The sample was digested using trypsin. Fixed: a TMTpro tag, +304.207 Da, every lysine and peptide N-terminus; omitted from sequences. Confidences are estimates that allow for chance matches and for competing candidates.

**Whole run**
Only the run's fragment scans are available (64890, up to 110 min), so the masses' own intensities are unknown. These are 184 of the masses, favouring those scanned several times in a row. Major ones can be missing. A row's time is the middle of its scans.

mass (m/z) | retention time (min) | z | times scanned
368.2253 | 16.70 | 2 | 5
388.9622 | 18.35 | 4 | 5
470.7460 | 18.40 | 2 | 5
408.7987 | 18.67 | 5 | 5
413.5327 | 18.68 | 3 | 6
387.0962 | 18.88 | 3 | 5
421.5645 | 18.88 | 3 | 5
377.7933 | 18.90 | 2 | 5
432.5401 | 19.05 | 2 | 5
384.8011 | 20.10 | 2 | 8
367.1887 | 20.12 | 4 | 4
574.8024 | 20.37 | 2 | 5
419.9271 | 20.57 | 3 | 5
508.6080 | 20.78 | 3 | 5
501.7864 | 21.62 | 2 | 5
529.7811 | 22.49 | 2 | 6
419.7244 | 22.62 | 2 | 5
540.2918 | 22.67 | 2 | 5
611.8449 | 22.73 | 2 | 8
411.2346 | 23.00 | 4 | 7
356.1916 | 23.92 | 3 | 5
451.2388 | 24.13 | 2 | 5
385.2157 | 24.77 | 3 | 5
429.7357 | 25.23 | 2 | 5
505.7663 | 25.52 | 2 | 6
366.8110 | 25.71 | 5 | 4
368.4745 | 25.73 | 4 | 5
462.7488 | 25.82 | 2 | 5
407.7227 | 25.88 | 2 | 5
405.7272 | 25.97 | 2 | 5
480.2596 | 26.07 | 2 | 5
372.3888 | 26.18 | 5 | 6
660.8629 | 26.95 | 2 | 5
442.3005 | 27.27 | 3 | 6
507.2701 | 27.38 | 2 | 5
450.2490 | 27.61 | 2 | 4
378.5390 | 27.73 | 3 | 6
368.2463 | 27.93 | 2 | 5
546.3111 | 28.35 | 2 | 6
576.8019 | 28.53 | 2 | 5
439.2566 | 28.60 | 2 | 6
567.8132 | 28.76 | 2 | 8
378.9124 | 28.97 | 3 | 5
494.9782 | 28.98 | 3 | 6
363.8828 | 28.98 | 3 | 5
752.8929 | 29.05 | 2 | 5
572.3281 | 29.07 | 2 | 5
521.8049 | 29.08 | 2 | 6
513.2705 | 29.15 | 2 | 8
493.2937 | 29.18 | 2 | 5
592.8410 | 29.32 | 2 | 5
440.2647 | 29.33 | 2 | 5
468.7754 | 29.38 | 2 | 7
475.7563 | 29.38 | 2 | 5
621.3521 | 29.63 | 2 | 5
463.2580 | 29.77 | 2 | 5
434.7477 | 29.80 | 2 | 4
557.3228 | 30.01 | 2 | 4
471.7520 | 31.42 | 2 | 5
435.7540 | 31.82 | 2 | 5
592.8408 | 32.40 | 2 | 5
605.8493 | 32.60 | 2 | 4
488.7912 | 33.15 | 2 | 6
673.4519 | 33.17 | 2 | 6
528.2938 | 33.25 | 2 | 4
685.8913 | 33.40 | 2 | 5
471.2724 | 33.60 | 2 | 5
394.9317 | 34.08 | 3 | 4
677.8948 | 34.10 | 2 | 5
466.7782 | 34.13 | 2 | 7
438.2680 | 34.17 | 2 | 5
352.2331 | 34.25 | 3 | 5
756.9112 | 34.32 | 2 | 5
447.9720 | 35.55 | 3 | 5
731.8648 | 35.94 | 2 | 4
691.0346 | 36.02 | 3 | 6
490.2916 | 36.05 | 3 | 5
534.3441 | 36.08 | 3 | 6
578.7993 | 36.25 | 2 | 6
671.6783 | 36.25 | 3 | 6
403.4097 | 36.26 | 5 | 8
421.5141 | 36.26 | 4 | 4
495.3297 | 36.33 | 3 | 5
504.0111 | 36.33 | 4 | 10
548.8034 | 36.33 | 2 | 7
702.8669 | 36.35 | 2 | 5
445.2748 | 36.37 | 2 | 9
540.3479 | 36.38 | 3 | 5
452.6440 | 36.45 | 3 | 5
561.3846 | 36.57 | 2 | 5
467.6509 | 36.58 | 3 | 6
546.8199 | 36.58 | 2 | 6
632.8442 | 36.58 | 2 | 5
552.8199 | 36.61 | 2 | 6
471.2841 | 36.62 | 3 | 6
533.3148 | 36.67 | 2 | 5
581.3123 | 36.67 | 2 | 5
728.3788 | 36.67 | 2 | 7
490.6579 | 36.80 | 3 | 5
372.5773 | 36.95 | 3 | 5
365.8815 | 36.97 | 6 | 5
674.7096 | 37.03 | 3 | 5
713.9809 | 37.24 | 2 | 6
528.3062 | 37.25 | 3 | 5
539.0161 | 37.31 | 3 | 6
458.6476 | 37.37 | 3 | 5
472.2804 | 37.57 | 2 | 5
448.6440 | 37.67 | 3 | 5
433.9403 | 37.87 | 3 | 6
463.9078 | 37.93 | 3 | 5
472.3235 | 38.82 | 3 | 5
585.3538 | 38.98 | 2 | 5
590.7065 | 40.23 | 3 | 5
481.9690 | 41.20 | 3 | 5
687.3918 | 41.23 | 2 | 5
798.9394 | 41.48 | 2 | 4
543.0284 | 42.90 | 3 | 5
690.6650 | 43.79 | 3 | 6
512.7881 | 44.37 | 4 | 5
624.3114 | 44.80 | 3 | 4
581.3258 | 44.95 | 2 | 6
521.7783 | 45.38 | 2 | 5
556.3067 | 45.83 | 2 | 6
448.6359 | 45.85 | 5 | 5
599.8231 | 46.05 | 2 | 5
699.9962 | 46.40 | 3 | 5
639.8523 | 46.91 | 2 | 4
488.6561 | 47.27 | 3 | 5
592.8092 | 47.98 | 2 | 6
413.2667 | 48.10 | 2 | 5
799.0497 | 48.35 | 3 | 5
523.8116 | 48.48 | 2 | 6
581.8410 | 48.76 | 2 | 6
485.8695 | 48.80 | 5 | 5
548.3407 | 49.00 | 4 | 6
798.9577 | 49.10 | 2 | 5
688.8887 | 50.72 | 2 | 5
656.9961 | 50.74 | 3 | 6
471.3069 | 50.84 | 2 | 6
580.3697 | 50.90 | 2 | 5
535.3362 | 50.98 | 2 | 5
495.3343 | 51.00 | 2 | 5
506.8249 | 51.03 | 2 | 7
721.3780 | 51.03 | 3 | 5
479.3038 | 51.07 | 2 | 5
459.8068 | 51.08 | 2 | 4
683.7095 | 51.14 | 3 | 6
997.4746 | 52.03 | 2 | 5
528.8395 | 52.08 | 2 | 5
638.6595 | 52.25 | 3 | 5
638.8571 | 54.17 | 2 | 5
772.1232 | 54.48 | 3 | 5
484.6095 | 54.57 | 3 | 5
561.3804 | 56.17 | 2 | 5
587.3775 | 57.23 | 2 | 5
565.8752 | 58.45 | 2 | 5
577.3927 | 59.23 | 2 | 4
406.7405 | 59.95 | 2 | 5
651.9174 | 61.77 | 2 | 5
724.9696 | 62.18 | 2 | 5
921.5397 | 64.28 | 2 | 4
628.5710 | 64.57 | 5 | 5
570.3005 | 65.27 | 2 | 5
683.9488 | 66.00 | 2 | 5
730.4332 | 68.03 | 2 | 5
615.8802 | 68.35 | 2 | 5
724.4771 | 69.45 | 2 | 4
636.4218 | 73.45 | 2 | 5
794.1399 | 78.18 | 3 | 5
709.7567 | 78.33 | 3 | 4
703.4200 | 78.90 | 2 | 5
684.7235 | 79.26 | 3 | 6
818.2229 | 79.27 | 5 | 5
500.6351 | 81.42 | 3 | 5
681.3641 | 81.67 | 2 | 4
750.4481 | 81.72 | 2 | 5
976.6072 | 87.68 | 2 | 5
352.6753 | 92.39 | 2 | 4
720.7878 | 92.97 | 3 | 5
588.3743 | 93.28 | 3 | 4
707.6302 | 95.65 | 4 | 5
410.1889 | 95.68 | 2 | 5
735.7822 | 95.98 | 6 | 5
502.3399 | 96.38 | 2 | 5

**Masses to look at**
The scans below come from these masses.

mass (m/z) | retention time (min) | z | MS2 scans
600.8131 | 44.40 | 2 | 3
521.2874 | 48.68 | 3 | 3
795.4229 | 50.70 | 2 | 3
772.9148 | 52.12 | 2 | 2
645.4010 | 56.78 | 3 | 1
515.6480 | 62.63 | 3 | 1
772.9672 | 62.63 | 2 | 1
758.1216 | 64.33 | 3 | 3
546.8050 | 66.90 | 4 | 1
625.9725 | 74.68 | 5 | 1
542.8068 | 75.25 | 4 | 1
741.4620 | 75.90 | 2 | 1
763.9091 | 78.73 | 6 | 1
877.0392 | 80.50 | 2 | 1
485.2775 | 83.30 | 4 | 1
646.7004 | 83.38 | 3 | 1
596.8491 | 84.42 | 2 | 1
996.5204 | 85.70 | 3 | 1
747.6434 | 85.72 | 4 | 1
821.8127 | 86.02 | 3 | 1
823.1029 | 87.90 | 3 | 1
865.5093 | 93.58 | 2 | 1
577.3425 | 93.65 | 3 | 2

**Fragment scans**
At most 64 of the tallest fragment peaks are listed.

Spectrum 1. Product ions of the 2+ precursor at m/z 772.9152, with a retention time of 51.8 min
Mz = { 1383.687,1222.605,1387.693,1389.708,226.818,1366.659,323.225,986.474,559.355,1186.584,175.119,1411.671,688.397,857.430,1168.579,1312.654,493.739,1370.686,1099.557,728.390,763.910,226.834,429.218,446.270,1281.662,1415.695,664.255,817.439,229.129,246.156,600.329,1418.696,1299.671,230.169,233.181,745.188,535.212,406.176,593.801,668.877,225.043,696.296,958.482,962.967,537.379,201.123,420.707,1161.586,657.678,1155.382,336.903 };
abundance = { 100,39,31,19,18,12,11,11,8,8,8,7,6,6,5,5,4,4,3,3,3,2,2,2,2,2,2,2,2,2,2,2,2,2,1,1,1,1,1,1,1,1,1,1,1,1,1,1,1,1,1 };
Labelled peaks: 175.12 -> y1 | 246.16 -> y2 | 446.27 -> y4 | 559.36 -> y5 | 688.40 -> y6 | 817.44 -> y7 | 600.33 -> b3 | 728.39 -> b4 | 857.43 -> b5 | 986.47 -> b6 | 1099.56 -> b7 | 1186.58 -> b8 | 1299.67 -> b9 | 229.13 -> y2-NH3 | 1168.58 -> b8-H2O | 1281.66 -> b9-H2O | 958.48 -> a6 | 763.91 -> precursor-H2O 2+
Best match: Q(-17.03)PSQEELSIAR (tentative, 55%); QPSQ(-17.03)EELSIAR (doubtful, 20%); something unlisted (doubtful, 25%)
Same sequence; the site is what is uncertain.

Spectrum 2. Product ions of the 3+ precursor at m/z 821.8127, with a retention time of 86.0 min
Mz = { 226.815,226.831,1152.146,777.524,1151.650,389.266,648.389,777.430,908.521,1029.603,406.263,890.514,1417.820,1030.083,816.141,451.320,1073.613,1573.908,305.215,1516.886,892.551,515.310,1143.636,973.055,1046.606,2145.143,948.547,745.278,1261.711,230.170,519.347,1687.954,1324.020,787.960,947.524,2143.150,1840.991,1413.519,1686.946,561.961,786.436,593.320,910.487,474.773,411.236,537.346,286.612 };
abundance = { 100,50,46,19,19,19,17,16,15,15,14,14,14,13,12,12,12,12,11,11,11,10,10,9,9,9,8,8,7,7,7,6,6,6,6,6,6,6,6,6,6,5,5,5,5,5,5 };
Labelled peaks: 777.52 -> y4 | 389.27 -> y4 2+ | 892.55 -> y5 | 1029.60 -> y6 | 515.31 -> y6 2+ | 1417.82 -> y10 | 1516.89 -> y11 | 1573.91 -> y12 | 908.52 -> y14 2+ | 973.06 -> y15 2+ | 406.26 -> b1 | 519.35 -> b2 | 648.39 -> b3 | 777.43 -> b4 | 890.51 -> b5 | 947.52 -> b6 | 1046.61 -> b7 | 786.44 -> b12 2+ | 816.14 -> precursor-NH3 3+ | 305.22 -> whole tag
Best match: TLEELGVGALFHDIGKR (confident, 99%)

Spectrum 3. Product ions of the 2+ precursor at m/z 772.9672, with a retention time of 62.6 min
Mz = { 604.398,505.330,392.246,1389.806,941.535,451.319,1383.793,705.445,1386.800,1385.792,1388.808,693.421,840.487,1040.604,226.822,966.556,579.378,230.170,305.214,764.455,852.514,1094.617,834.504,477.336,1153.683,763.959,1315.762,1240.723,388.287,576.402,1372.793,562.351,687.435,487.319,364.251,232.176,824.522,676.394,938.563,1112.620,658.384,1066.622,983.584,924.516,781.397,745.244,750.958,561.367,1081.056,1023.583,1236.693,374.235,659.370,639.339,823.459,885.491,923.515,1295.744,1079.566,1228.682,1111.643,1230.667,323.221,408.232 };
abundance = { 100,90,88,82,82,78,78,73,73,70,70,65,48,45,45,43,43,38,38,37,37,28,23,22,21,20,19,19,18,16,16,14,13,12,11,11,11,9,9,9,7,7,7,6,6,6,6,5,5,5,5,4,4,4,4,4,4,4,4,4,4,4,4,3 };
Labelled peaks: 451.32 -> y1 | 579.38 -> y2 | 693.42 -> y3 | 840.49 -> y4 | 941.54 -> y5 | 1040.60 -> y6 | 1153.68 -> y7 | 392.25 -> b1 | 505.33 -> b2 | 604.40 -> b3 | 705.45 -> b4 | 852.51 -> b5 | 966.56 -> b6 | 1094.62 -> b7 | 561.37 -> y2-H2O | 562.35 -> y2-NH3 | 676.39 -> y3-NH3 | 823.46 -> y4-NH3 | 924.52 -> y5-NH3 | 1023.58 -> y6-NH3 | 487.32 -> b2-H2O | 687.44 -> b4-H2O | 834.50 -> b5-H2O | 364.25 -> a1 | 477.34 -> a2 | 576.40 -> a3 | 824.52 -> a5 | 938.56 -> a6 | 1066.62 -> a7 | 763.96 -> precursor-H2O 2+ | 764.46 -> precursor-NH3 2+ | 305.21 -> whole tag
Best match: SIVTFNQK (confident, 99%)

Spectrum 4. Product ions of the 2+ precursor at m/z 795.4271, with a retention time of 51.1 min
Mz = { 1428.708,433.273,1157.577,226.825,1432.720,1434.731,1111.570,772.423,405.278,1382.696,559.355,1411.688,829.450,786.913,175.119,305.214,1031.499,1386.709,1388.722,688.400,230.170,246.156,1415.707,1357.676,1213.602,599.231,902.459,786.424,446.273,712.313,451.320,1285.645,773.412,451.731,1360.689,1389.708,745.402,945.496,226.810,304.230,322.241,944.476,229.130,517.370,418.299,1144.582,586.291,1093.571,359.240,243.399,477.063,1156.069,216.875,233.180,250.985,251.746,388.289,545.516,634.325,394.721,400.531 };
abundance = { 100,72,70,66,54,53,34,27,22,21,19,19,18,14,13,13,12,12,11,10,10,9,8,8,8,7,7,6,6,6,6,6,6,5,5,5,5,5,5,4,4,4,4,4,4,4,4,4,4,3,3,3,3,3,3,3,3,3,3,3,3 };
Labelled peaks: 175.12 -> y1 | 246.16 -> y2 | 359.24 -> y3 | 446.27 -> y4 | 559.36 -> y5 | 688.40 -> y6 | 945.50 -> y8 | 1157.58 -> y10 | 433.27 -> b1 | 773.41 -> b4 | 902.46 -> b5 | 1031.50 -> b6 | 1144.58 -> b7 | 229.13 -> y2-NH3 | 1213.60 -> b8-H2O | 405.28 -> a1 | 786.42 -> precursor-H2O 2+ | 786.91 -> precursor-NH3 2+ | 599.23 -> internal-PS(+27.99)QEE | 712.31 -> internal-PS(+27.99)QEEL | 305.21 -> whole tag
Best match: QPS(+27.99)QEELSIAR (fairly confident, 90%)

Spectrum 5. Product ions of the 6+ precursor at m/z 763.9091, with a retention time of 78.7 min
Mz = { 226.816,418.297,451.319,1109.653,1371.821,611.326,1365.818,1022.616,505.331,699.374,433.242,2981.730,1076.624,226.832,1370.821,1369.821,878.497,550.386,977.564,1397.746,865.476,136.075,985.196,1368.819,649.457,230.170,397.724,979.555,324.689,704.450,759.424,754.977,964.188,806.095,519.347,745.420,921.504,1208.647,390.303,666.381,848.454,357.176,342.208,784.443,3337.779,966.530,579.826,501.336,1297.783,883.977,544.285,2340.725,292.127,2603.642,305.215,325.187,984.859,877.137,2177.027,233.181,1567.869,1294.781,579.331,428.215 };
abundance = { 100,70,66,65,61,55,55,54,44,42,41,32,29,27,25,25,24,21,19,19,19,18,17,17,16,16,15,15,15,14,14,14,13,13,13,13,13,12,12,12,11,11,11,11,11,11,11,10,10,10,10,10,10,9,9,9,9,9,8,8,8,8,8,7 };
Labelled peaks: 784.44 -> y6 | 921.50 -> y7 | 1397.75 -> y11 | 699.37 -> y11 2+ | 848.45 -> y15 2+ | 883.98 -> y16 2+ | 984.86 -> y29 3+ | 418.30 -> b1 | 519.35 -> b2 | 666.38 -> b3 | 865.48 -> b5 | 501.34 -> b2-H2O | 390.30 -> a1 | 136.08 -> Imm-Y | 305.22 -> whole tag | 985.20 -> y29 3+ iso1
Best match: LTM(+15.99)QALNELYQPGGINVGLNHGAVAGAGIPEHLHYHVIPR isolated at M+1 (fairly confident, 85%); something unlisted (doubtful, 15%)

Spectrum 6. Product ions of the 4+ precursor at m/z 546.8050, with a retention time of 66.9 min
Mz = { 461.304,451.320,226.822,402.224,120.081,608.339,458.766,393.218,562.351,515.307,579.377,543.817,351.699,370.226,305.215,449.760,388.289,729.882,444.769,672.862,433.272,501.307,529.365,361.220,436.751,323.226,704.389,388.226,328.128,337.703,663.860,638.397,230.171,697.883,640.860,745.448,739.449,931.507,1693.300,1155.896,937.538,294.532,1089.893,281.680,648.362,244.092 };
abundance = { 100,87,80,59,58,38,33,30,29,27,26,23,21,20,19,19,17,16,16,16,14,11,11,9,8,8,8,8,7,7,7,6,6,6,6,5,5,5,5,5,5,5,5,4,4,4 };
Labelled peaks: 451.32 -> y1 | 579.38 -> y2 | 351.70 -> b3 2+ | 402.22 -> b4 2+ | 458.77 -> b5 2+ | 515.31 -> b6 2+ | 543.82 -> b7 2+ | 608.34 -> b8 2+ | 672.86 -> b9 2+ | 729.88 -> b10 2+ | 562.35 -> y2-NH3 | 281.68 -> y2-NH3 2+ | 638.40 -> b3-CH4SO | 393.22 -> b4-H2O 2+ | 449.76 -> b5-H2O 2+ | 663.86 -> b9-H2O 2+ | 244.09 -> internal-EN | 120.08 -> Imm-F | 305.22 -> whole tag
Best match: M(+15.99)IHTLLGEENFQK (confident, 99%)

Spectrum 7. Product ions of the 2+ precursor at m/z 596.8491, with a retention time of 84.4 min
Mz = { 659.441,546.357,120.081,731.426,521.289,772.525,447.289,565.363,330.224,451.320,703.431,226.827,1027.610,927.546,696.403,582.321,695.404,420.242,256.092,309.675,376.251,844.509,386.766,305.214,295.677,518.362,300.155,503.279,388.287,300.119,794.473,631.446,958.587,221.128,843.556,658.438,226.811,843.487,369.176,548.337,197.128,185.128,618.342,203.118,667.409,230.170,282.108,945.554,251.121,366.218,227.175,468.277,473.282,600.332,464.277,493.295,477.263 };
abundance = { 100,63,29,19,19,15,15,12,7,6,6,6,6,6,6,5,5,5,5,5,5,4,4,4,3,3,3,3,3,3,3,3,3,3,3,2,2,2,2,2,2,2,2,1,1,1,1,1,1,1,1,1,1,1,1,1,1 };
Labelled peaks: no ion series assigned
Best match: unknown
A peptide near this m/z would explain some peaks: DTPILTFMNK (3+), giving 451.32 -> y1 | 521.29 -> b2 | 565.36 -> y2 | 618.34 -> b3 | 696.40 -> y3 | 731.43 -> b4 | 844.51 -> b5 | 945.55 -> b6

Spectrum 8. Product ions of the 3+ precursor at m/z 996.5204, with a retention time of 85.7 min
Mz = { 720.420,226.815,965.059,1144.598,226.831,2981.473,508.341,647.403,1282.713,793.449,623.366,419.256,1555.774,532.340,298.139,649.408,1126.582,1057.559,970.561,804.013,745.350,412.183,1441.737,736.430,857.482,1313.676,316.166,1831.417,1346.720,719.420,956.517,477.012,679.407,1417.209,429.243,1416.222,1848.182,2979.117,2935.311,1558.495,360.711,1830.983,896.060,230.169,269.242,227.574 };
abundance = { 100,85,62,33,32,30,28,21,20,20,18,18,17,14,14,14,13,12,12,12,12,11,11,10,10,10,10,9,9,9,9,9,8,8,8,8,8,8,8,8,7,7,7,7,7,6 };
Labelled peaks: 508.34 -> y2 | 623.37 -> y3 | 720.42 -> y4 | 360.71 -> y4 2+ | 857.48 -> y5 | 429.24 -> y5 2+ | 970.56 -> y6 | 419.26 -> b1 | 532.34 -> b2 | 679.41 -> b3 | 736.43 -> b4 | 793.45 -> b5 | 956.52 -> b6 | 1057.56 -> b7 | 1144.60 -> b8 | 1441.74 -> b11 | 1555.77 -> b12 | 298.14 -> internal-PAE | 316.17 -> internal-PAF | 412.18 -> internal-PAEN
Best match: NLFGGYTSPAENPAFFLHPDGK (confident, 99%)

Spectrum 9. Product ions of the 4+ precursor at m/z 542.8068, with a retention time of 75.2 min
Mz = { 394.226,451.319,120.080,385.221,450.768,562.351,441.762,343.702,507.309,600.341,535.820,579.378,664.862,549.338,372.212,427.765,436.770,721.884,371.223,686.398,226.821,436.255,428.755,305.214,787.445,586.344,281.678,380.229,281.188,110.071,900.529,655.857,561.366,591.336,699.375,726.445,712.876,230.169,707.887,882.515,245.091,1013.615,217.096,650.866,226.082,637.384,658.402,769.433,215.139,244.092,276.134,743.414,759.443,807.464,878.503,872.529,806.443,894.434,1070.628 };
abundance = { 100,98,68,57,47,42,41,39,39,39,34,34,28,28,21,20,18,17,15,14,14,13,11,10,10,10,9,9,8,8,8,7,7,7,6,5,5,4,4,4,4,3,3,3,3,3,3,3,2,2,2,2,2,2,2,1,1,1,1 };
Compared with scan 6, the neutral mass is about 15.99 Da lighter. The peaks in common include that scan's y1 and y2. Moved by the same mass, divided by the ion's charge: scan 6's b3 2+ to 343.70, b4 2+ to 394.23, b5 2+ to 450.77, b6 2+ to 507.31, b7 2+ to 535.82.
Labelled peaks: 451.32 -> y1 | 579.38 -> y2 | 726.45 -> y3 | 436.26 -> b1 | 549.34 -> b2 | 686.40 -> b3 | 343.70 -> b3 2+ | 787.45 -> b4 | 394.23 -> b4 2+ | 900.53 -> b5 | 450.77 -> b5 2+ | 1013.62 -> b6 | 507.31 -> b6 2+ | 1070.63 -> b7 | 535.82 -> b7 2+ | 600.34 -> b8 2+ | 664.86 -> b9 2+ | 721.88 -> b10 2+ | 561.37 -> y2-H2O | 562.35 -> y2-NH3 | 281.68 -> y2-NH3 2+ | 769.43 -> b4-H2O | 385.22 -> b4-H2O 2+ | 882.52 -> b5-H2O | 441.76 -> b5-H2O 2+ | 591.34 -> b8-H2O 2+ | 655.86 -> b9-H2O 2+ | 712.88 -> b10-H2O 2+ | 658.40 -> a3 | 872.53 -> a5 | 215.14 -> internal-TL | 226.08 -> internal-EN-H2O | 244.09 -> internal-EN | 276.13 -> internal-FQ | 110.07 -> Imm-H | 120.08 -> Imm-F | 305.21 -> whole tag
Best match: MIHTLLGEENFQK (confident, 99%)

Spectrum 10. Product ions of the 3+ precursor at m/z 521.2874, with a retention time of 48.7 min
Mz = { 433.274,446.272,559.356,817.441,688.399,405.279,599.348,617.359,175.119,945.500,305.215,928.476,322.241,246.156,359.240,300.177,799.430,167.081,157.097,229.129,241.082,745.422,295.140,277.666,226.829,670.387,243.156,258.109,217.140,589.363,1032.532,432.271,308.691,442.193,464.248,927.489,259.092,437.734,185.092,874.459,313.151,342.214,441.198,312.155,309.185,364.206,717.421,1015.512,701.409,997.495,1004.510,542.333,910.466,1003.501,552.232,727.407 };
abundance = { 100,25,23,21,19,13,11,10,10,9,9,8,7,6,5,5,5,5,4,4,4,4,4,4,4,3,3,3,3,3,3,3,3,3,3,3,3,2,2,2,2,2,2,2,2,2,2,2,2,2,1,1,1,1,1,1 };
Relative to scan 4, this peptide measures about 28.00 Da lighter. The peaks in common include scan 4's b1, y1, y2, y3, y4, y5, y6 and y8. Shifted by that mass: scan 4's b4 to 745.42, b5 to 874.46, b6 to 1003.50.
Labelled peaks: 175.12 -> y1 | 246.16 -> y2 | 359.24 -> y3 | 446.27 -> y4 | 559.36 -> y5 | 688.40 -> y6 | 817.44 -> y7 | 945.50 -> y8 | 1032.53 -> y9 | 433.27 -> b1 | 617.36 -> b3 | 745.42 -> b4 | 874.46 -> b5 | 1003.50 -> b6 | 229.13 -> y2-NH3 | 342.21 -> y3-NH3 | 542.33 -> y5-NH3 | 670.39 -> y6-H2O | 799.43 -> y7-H2O | 927.49 -> y8-H2O | 928.48 -> y8-NH3 | 464.25 -> y8-H2O 2+ | 1015.51 -> y9-NH3 | 599.35 -> b3-H2O | 727.41 -> b4-H2O | 405.28 -> a1 | 589.36 -> a3 | 717.42 -> a4 | 157.10 -> internal-PS-CO | 167.08 -> internal-PS-H2O | 185.09 -> internal-PS | 241.08 -> internal-EE-H2O | 258.11 -> internal-QE | 259.09 -> internal-EE | 295.14 -> internal-PSQ-H2O | 313.15 -> internal-PSQ | 442.19 -> internal-PSQE | 305.22 -> whole tag | 1004.51 -> b6 iso1
Best match: QPSQEELSIAR (confident, 99%)

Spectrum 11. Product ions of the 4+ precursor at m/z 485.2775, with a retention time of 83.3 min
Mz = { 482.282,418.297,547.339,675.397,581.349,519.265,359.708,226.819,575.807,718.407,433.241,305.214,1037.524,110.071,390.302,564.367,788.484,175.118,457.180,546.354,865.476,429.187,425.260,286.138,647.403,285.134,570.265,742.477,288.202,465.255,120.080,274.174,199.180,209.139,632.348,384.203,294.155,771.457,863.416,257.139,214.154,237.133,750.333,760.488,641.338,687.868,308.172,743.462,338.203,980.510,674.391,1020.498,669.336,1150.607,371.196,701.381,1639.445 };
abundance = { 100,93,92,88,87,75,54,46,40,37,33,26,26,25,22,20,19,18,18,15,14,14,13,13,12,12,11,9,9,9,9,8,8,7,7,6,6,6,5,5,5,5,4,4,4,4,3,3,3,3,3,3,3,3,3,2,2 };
Labelled peaks: 175.12 -> y1 | 288.20 -> y2 | 425.26 -> y3 | 482.28 -> y4 | 581.35 -> y5 | 718.41 -> y6 | 359.71 -> y6 2+ | 865.48 -> y7 | 433.24 -> y7 2+ | 980.51 -> y8 | 1037.52 -> y9 | 519.27 -> y9 2+ | 1150.61 -> y10 | 575.81 -> y10 2+ | 384.20 -> y10 3+ | 632.35 -> y11 2+ | 418.30 -> b1 | 547.34 -> b2 | 675.40 -> b3 | 788.48 -> b4 | 465.26 -> y4-NH3 | 701.38 -> y6-NH3 | 1020.50 -> y9-NH3 | 687.87 -> y12-NH3 2+ | 771.46 -> b4-NH3 | 390.30 -> a1 | 647.40 -> a3 | 760.49 -> a4 | 209.14 -> internal-HV-CO | 237.13 -> internal-HV | 257.14 -> internal-FH-CO | 285.13 -> internal-FH | 286.14 -> internal-IGD | 294.16 -> internal-HVG | 308.17 -> internal-GHI | 457.18 -> internal-GDFH | 110.07 -> Imm-H | 120.08 -> Imm-F | 305.21 -> whole tag
Best match: LEQLIGDFHVGHIR (confident, 99%)

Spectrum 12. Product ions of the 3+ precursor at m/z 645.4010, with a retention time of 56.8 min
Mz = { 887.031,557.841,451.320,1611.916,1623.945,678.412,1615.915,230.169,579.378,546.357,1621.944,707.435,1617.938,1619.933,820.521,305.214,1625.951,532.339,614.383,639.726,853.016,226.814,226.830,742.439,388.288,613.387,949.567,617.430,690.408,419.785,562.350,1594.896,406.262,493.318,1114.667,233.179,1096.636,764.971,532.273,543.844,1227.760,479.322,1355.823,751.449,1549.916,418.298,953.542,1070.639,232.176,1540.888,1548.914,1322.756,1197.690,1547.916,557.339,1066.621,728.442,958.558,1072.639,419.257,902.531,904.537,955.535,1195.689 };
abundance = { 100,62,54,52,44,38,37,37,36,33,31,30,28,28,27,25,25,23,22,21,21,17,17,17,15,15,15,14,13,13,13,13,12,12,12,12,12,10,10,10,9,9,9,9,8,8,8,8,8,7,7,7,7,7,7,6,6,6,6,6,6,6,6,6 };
Labelled peaks: 451.32 -> y1 | 579.38 -> y2 | 707.44 -> y3 | 820.52 -> y4 | 949.57 -> y5 | 1096.64 -> y6 | 764.97 -> y7 2+ | 406.26 -> b1 | 419.79 -> b2 2+ | 493.32 -> b3 2+ | 1114.67 -> b4 | 557.84 -> b4 2+ | 1227.76 -> b5 | 614.38 -> b5 2+ | 1355.82 -> b6 | 678.41 -> b6 2+ | 742.44 -> b7 2+ | 562.35 -> y2-NH3 | 690.41 -> y3-NH3 | 639.73 -> precursor-NH3 3+ | 305.21 -> whole tag
Best match: TKFELQQK (confident, 99%)

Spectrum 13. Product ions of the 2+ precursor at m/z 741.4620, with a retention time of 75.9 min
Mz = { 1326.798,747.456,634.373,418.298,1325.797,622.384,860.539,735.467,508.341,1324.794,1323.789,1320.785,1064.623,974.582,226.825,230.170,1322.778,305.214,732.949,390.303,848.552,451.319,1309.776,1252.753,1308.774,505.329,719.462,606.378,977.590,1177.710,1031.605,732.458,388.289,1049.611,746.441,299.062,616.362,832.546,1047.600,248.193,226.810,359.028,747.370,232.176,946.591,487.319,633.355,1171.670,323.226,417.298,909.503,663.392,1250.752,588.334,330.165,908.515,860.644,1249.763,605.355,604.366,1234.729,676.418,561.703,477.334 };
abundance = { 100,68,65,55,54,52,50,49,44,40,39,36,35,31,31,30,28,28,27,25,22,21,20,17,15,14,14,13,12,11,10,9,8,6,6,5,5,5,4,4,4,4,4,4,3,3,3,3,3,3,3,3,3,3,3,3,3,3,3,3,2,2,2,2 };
Labelled peaks: 451.32 -> y1 | 508.34 -> y2 | 622.38 -> y3 | 735.47 -> y4 | 848.55 -> y5 | 977.59 -> y6 | 1064.62 -> y7 | 418.30 -> b1 | 505.33 -> b2 | 634.37 -> b3 | 747.46 -> b4 | 860.54 -> b5 | 974.58 -> b6 | 1031.61 -> b7 | 605.36 -> y3-NH3 | 1047.60 -> y7-NH3 | 487.32 -> b2-H2O | 616.36 -> b3-H2O | 390.30 -> a1 | 477.33 -> a2 | 606.38 -> a3 | 719.46 -> a4 | 832.55 -> a5 | 946.59 -> a6 | 732.46 -> precursor-H2O 2+ | 732.95 -> precursor-NH3 2+ | 330.17 -> internal-SEI | 305.21 -> whole tag
Best match: LSEILNGK (confident, 99%)

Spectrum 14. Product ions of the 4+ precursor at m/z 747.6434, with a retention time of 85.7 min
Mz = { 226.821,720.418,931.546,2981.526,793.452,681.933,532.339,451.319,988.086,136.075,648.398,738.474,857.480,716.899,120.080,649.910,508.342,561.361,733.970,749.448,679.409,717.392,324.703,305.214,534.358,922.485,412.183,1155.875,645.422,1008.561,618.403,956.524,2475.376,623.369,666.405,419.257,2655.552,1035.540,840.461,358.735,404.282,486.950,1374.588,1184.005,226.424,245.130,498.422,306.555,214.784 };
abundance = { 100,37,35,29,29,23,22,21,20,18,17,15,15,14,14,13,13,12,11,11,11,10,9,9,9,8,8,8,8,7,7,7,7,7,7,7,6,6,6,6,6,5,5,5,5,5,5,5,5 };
The same neutral mass as scan 8, in a different charge state and at about the same time. The peaks in common include scan 8's b2, b3, b5, b6, y2, y3, y4 and y5.
Labelled peaks: 451.32 -> y1 | 508.34 -> y2 | 623.37 -> y3 | 720.42 -> y4 | 857.48 -> y5 | 716.90 -> y10 2+ | 922.49 -> y14 2+ | 419.26 -> b1 | 532.34 -> b2 | 679.41 -> b3 | 793.45 -> b5 | 956.52 -> b6 | 840.46 -> y5-NH3 | 412.18 -> internal-PAEN | 120.08 -> Imm-F | 136.08 -> Imm-Y | 305.21 -> whole tag
Best match: NLFGGYTSPAENPAFFLHPDGK (confident, 99%)

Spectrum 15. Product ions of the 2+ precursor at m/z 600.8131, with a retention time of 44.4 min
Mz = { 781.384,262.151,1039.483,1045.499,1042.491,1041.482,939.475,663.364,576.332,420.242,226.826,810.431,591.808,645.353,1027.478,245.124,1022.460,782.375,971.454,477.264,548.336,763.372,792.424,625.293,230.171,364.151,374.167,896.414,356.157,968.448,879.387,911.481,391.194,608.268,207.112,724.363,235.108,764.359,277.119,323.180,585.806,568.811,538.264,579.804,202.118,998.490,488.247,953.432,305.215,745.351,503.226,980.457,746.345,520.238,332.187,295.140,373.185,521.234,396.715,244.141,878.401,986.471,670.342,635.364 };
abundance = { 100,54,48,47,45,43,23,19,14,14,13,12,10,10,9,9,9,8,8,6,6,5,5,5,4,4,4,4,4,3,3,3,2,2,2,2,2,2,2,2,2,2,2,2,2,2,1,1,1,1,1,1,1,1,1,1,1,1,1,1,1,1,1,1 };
Labelled peaks: 262.15 -> y2 | 391.19 -> y3 | 538.26 -> y4 | 625.29 -> y5 | 724.36 -> y6 | 781.38 -> y7 | 420.24 -> b1 | 477.26 -> b2 | 576.33 -> b3 | 663.36 -> b4 | 810.43 -> b5 | 939.48 -> b6 | 244.14 -> y2-H2O | 245.12 -> y2-NH3 | 373.19 -> y3-H2O | 374.17 -> y3-NH3 | 521.23 -> y4-NH3 | 608.27 -> y5-NH3 | 763.37 -> y7-H2O | 764.36 -> y7-NH3 | 645.35 -> b4-H2O | 792.42 -> b5-H2O | 548.34 -> a3 | 635.36 -> a4 | 911.48 -> a6 | 591.81 -> precursor-H2O 2+ | 207.11 -> internal-SF-CO | 235.11 -> internal-SF | 277.12 -> internal-FE | 364.15 -> internal-SFE | 305.22 -> whole tag
Best match: DGVSFESR (confident, 99%)

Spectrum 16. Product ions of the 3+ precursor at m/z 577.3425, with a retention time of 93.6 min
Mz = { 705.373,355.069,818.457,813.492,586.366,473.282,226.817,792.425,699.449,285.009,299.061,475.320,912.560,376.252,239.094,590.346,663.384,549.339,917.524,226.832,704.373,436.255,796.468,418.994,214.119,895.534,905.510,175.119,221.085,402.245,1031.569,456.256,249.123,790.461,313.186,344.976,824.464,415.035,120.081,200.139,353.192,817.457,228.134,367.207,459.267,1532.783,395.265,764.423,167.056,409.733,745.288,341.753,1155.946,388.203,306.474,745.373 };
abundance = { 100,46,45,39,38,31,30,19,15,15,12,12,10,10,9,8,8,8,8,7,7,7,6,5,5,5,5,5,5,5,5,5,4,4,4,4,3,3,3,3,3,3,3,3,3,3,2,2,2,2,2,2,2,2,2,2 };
Labelled peaks: 175.12 -> y1 | 402.25 -> y3 | 473.28 -> y4 | 586.37 -> y5 | 699.45 -> y6 | 813.49 -> y7 | 912.56 -> y8 | 376.25 -> b1 | 475.32 -> b2 | 590.35 -> b3 | 705.37 -> b4 | 818.46 -> b5 | 917.52 -> b6 | 1031.57 -> b7 | 456.26 -> y4-NH3 | 796.47 -> y7-NH3 | 895.53 -> y8-NH3 | 790.46 -> a5 | 200.14 -> internal-NL-CO | 214.12 -> internal-VN | 228.13 -> internal-NL | 313.19 -> internal-LAQ
Best match: AVDDIVNLLAQVR (confident, 99%)

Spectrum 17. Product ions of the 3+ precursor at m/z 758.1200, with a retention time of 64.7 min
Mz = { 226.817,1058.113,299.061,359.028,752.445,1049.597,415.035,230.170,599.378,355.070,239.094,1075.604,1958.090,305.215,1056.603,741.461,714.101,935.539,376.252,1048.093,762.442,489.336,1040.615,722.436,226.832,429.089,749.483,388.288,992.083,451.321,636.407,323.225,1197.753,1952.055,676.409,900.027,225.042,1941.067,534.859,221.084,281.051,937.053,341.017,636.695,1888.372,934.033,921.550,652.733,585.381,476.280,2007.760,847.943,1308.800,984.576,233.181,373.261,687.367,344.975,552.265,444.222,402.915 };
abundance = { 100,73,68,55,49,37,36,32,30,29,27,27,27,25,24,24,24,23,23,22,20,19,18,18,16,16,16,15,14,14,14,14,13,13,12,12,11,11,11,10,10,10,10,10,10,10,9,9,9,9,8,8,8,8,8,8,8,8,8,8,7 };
Labelled peaks: 749.48 -> y4 | 1075.60 -> y7 | 376.25 -> b1 | 489.34 -> b2 | 636.41 -> b3 | 534.86 -> b4 2+ | 1197.75 -> b5 | 599.38 -> b5 2+ | 762.44 -> b8 2+ | 752.45 -> precursor-NH3 3+ | 305.22 -> whole tag
Best match: ALFKEPNDKALN (confident, 99%)

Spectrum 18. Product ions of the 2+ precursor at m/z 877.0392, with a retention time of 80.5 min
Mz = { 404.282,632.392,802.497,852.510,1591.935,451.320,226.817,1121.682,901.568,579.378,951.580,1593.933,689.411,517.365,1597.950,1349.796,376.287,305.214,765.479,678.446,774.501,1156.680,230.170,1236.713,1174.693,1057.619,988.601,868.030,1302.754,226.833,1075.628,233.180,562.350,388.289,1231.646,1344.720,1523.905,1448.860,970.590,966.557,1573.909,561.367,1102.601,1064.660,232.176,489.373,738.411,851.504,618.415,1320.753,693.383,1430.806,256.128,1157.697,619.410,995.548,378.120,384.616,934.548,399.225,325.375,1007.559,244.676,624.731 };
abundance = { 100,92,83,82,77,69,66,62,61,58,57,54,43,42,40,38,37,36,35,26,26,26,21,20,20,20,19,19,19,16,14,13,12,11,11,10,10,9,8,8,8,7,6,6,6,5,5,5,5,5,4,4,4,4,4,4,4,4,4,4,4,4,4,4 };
Labelled peaks: 451.32 -> y1 | 579.38 -> y2 | 678.45 -> y3 | 765.48 -> y4 | 852.51 -> y5 | 951.58 -> y6 | 1064.66 -> y7 | 1121.68 -> y8 | 1236.71 -> y9 | 1349.80 -> y10 | 404.28 -> b1 | 517.37 -> b2 | 632.39 -> b3 | 689.41 -> b4 | 802.50 -> b5 | 901.57 -> b6 | 988.60 -> b7 | 1075.63 -> b8 | 1174.69 -> b9 | 1302.75 -> b10 | 561.37 -> y2-H2O | 562.35 -> y2-NH3 | 934.55 -> y6-NH3 | 970.59 -> b7-H2O | 1057.62 -> b8-H2O | 1156.68 -> b9-H2O | 376.29 -> a1 | 489.37 -> a2 | 774.50 -> a5 | 868.03 -> precursor-H2O 2+ | 399.23 -> internal-LDGI | 305.21 -> whole tag
Best match: VLDGIVSSVQK (confident, 99%)
Likely also present: VTLAYNPSHLETVNAVALGMAR (3+), giving 618.42 -> b3 | 966.56 -> b6 | 1102.60 -> y11 | 1231.65 -> y12 | 1344.72 -> y13

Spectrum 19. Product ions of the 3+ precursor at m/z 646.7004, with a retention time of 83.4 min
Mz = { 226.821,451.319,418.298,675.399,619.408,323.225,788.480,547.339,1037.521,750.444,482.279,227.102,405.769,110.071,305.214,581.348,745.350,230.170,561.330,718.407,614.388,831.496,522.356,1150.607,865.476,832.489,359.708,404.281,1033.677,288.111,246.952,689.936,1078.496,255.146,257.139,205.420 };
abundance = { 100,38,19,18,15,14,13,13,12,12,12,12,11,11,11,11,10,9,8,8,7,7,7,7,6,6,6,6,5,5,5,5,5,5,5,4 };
Same neutral mass as scan 11, at another charge and at about the same time. The peaks in common include scan 11's b4, y4, y5, y6, y6 2+, y7, y9 and y10.
Labelled peaks: 482.28 -> y4 | 581.35 -> y5 | 718.41 -> y6 | 359.71 -> y6 2+ | 865.48 -> y7 | 1037.52 -> y9 | 1150.61 -> y10 | 418.30 -> b1 | 547.34 -> b2 | 675.40 -> b3 | 788.48 -> b4 | 110.07 -> Imm-H | 305.21 -> whole tag
Best match: LEQLIGDFHVGHIR (confident, 99%)

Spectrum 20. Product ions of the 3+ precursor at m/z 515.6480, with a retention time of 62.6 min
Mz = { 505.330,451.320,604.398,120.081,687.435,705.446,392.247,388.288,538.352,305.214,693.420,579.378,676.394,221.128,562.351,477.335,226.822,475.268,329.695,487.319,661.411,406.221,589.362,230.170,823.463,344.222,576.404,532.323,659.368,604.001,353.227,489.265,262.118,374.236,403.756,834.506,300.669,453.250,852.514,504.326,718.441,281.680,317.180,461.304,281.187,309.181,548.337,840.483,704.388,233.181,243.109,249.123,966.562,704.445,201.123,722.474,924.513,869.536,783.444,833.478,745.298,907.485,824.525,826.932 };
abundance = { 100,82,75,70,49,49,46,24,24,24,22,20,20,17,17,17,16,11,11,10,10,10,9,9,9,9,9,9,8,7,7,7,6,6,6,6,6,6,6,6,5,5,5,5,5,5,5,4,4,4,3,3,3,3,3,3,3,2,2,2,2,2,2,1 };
The same neutral mass as scan 3, at another charge and at about the same time. Shared peaks include scan 3's b3, b4, b5, b6, y1, y2, y3 and y4.
Labelled peaks: 451.32 -> y1 | 579.38 -> y2 | 693.42 -> y3 | 840.48 -> y4 | 392.25 -> b1 | 505.33 -> b2 | 604.40 -> b3 | 705.45 -> b4 | 852.51 -> b5 | 966.56 -> b6 | 562.35 -> y2-NH3 | 281.68 -> y2-NH3 2+ | 676.39 -> y3-NH3 | 823.46 -> y4-NH3 | 924.51 -> y5-NH3 | 487.32 -> b2-H2O | 687.44 -> b4-H2O | 834.51 -> b5-H2O | 477.34 -> a2 | 576.40 -> a3 | 824.53 -> a5 | 201.12 -> internal-VT | 221.13 -> internal-TF-CO | 243.11 -> internal-NQ | 249.12 -> internal-TF | 262.12 -> internal-FN | 120.08 -> Imm-F | 305.21 -> whole tag
Best match: SIVTFNQK (confident, 99%)

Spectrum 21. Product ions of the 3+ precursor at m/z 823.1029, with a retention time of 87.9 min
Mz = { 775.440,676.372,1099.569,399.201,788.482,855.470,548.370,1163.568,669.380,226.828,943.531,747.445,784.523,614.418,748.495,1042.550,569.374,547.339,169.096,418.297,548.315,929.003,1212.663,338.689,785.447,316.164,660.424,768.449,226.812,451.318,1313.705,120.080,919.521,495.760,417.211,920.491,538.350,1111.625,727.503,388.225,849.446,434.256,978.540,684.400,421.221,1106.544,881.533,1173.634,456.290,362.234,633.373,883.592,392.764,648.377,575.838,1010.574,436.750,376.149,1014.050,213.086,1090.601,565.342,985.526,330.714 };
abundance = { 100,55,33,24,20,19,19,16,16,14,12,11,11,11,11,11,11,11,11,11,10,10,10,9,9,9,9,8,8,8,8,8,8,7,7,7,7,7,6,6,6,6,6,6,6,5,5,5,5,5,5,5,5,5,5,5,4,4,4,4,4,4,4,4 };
Labelled peaks: 421.22 -> y3 | 633.37 -> y5 | 849.45 -> y7 | 920.49 -> y8 | 1106.54 -> y10 | 1163.57 -> y11 | 362.23 -> b1 | 548.32 -> b2 | 676.37 -> b3 | 775.44 -> b4 | 943.53 -> b6 | 1090.60 -> b7 | 456.29 -> y4-CH4SO | 569.37 -> y5-CH4SO | 684.40 -> y6-CH4SO | 785.45 -> y7-CH4SO | 985.53 -> y9-CH4SO | 1042.55 -> y10-CH4SO | 1099.57 -> y11-CH4SO | 1313.71 -> y13-CH4SO | 855.47 -> b5-NH3 | 1173.63 -> b8-H2O | 648.38 -> a3 | 747.45 -> a4 | 316.16 -> internal-PAF | 417.21 -> internal-PAFT | 120.08 -> Imm-F
Best match: GWQVPAFTLGGEATDIVVM(+15.99)R (confident, 99%)
Likely also present: IPVIGVGESTTTEIVPFLHR (3+), giving 614.42 -> b3 | 669.38 -> y5 | 727.50 -> b4 | 768.45 -> y6 | 784.52 -> b5 | 881.53 -> y7 | 883.59 -> b6 | 1010.57 -> y8 | 1111.63 -> y9 | 1212.66 -> y10

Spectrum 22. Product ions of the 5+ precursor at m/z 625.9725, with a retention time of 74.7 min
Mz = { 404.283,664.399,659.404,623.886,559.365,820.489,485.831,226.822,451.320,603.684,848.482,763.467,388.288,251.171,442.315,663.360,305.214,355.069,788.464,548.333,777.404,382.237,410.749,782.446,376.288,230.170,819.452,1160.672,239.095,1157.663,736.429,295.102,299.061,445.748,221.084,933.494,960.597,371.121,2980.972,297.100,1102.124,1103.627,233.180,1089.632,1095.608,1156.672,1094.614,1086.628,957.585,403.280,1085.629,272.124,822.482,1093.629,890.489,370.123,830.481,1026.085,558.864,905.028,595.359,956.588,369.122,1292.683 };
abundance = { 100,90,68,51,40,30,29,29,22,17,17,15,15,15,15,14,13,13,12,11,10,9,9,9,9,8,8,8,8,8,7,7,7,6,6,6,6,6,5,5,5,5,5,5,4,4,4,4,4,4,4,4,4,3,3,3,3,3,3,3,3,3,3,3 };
Labelled peaks: 451.32 -> y1 | 442.32 -> y2 2+ | 485.83 -> y3 2+ | 559.37 -> y4 2+ | 623.89 -> y5 2+ | 659.40 -> y6 2+ | 830.48 -> y9 2+ | 736.43 -> y11 3+ | 788.46 -> y13 3+ | 404.28 -> b1 | 664.40 -> b3 | 763.47 -> b4 | 820.49 -> b5 | 848.48 -> b10 2+ | 905.03 -> b11 2+ | 376.29 -> a1 | 272.12 -> internal-GVD | 548.33 -> internal-DK | 663.36 -> internal-DKD | 777.40 -> internal-DKDN | 305.21 -> whole tag
Best match: VPYVGVDKDNLAEFSKK (confident, 99%)

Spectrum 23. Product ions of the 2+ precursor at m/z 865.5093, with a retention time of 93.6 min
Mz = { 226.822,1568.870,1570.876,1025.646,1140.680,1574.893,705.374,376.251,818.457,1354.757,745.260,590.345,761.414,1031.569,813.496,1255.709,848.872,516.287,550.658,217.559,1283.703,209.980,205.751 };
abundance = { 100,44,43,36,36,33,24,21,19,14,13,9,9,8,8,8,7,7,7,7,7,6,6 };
The same neutral mass as scan 16, at another charge and at about the same time. Shared peaks include scan 16's b1, b3, b4, b5, b7 and y7.
Labelled peaks: 813.50 -> y7 | 1025.65 -> y9 | 1140.68 -> y10 | 1255.71 -> y11 | 1354.76 -> y12 | 376.25 -> b1 | 590.35 -> b3 | 705.37 -> b4 | 818.46 -> b5 | 1031.57 -> b7
Best match: AVDDIVNLLAQVR (confident, 99%)

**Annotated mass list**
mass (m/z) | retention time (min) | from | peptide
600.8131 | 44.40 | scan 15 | DGVSFESR
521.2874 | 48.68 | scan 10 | QPSQEELSIAR
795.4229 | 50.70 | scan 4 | QPS(+27.99)QEELSIAR
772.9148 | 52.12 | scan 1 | Q(-17.03)PSQEELSIAR (uncertain)
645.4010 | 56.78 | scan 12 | TKFELQQK
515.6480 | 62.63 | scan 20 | SIVTFNQK
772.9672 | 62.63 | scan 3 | SIVTFNQK
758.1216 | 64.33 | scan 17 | ALFKEPNDKALN
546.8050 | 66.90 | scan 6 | M(+15.99)IHTLLGEENFQK
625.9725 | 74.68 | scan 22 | VPYVGVDKDNLAEFSKK
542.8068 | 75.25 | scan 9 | MIHTLLGEENFQK
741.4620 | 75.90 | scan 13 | LSEILNGK
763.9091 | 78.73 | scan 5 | LTM(+15.99)QALNELYQPGGINVGLNHGAVAGAGIPEHLHYHVIPR isolated at M+1
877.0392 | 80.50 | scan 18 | VLDGIVSSVQK
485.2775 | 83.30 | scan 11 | LEQLIGDFHVGHIR
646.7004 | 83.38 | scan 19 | LEQLIGDFHVGHIR
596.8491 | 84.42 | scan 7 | not assigned
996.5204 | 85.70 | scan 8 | NLFGGYTSPAENPAFFLHPDGK
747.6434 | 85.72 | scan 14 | NLFGGYTSPAENPAFFLHPDGK
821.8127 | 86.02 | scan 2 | TLEELGVGALFHDIGKR
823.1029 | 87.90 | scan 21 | GWQVPAFTLGGEATDIVVM(+15.99)R
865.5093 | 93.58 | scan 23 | AVDDIVNLLAQVR
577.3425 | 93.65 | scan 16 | AVDDIVNLLAQVR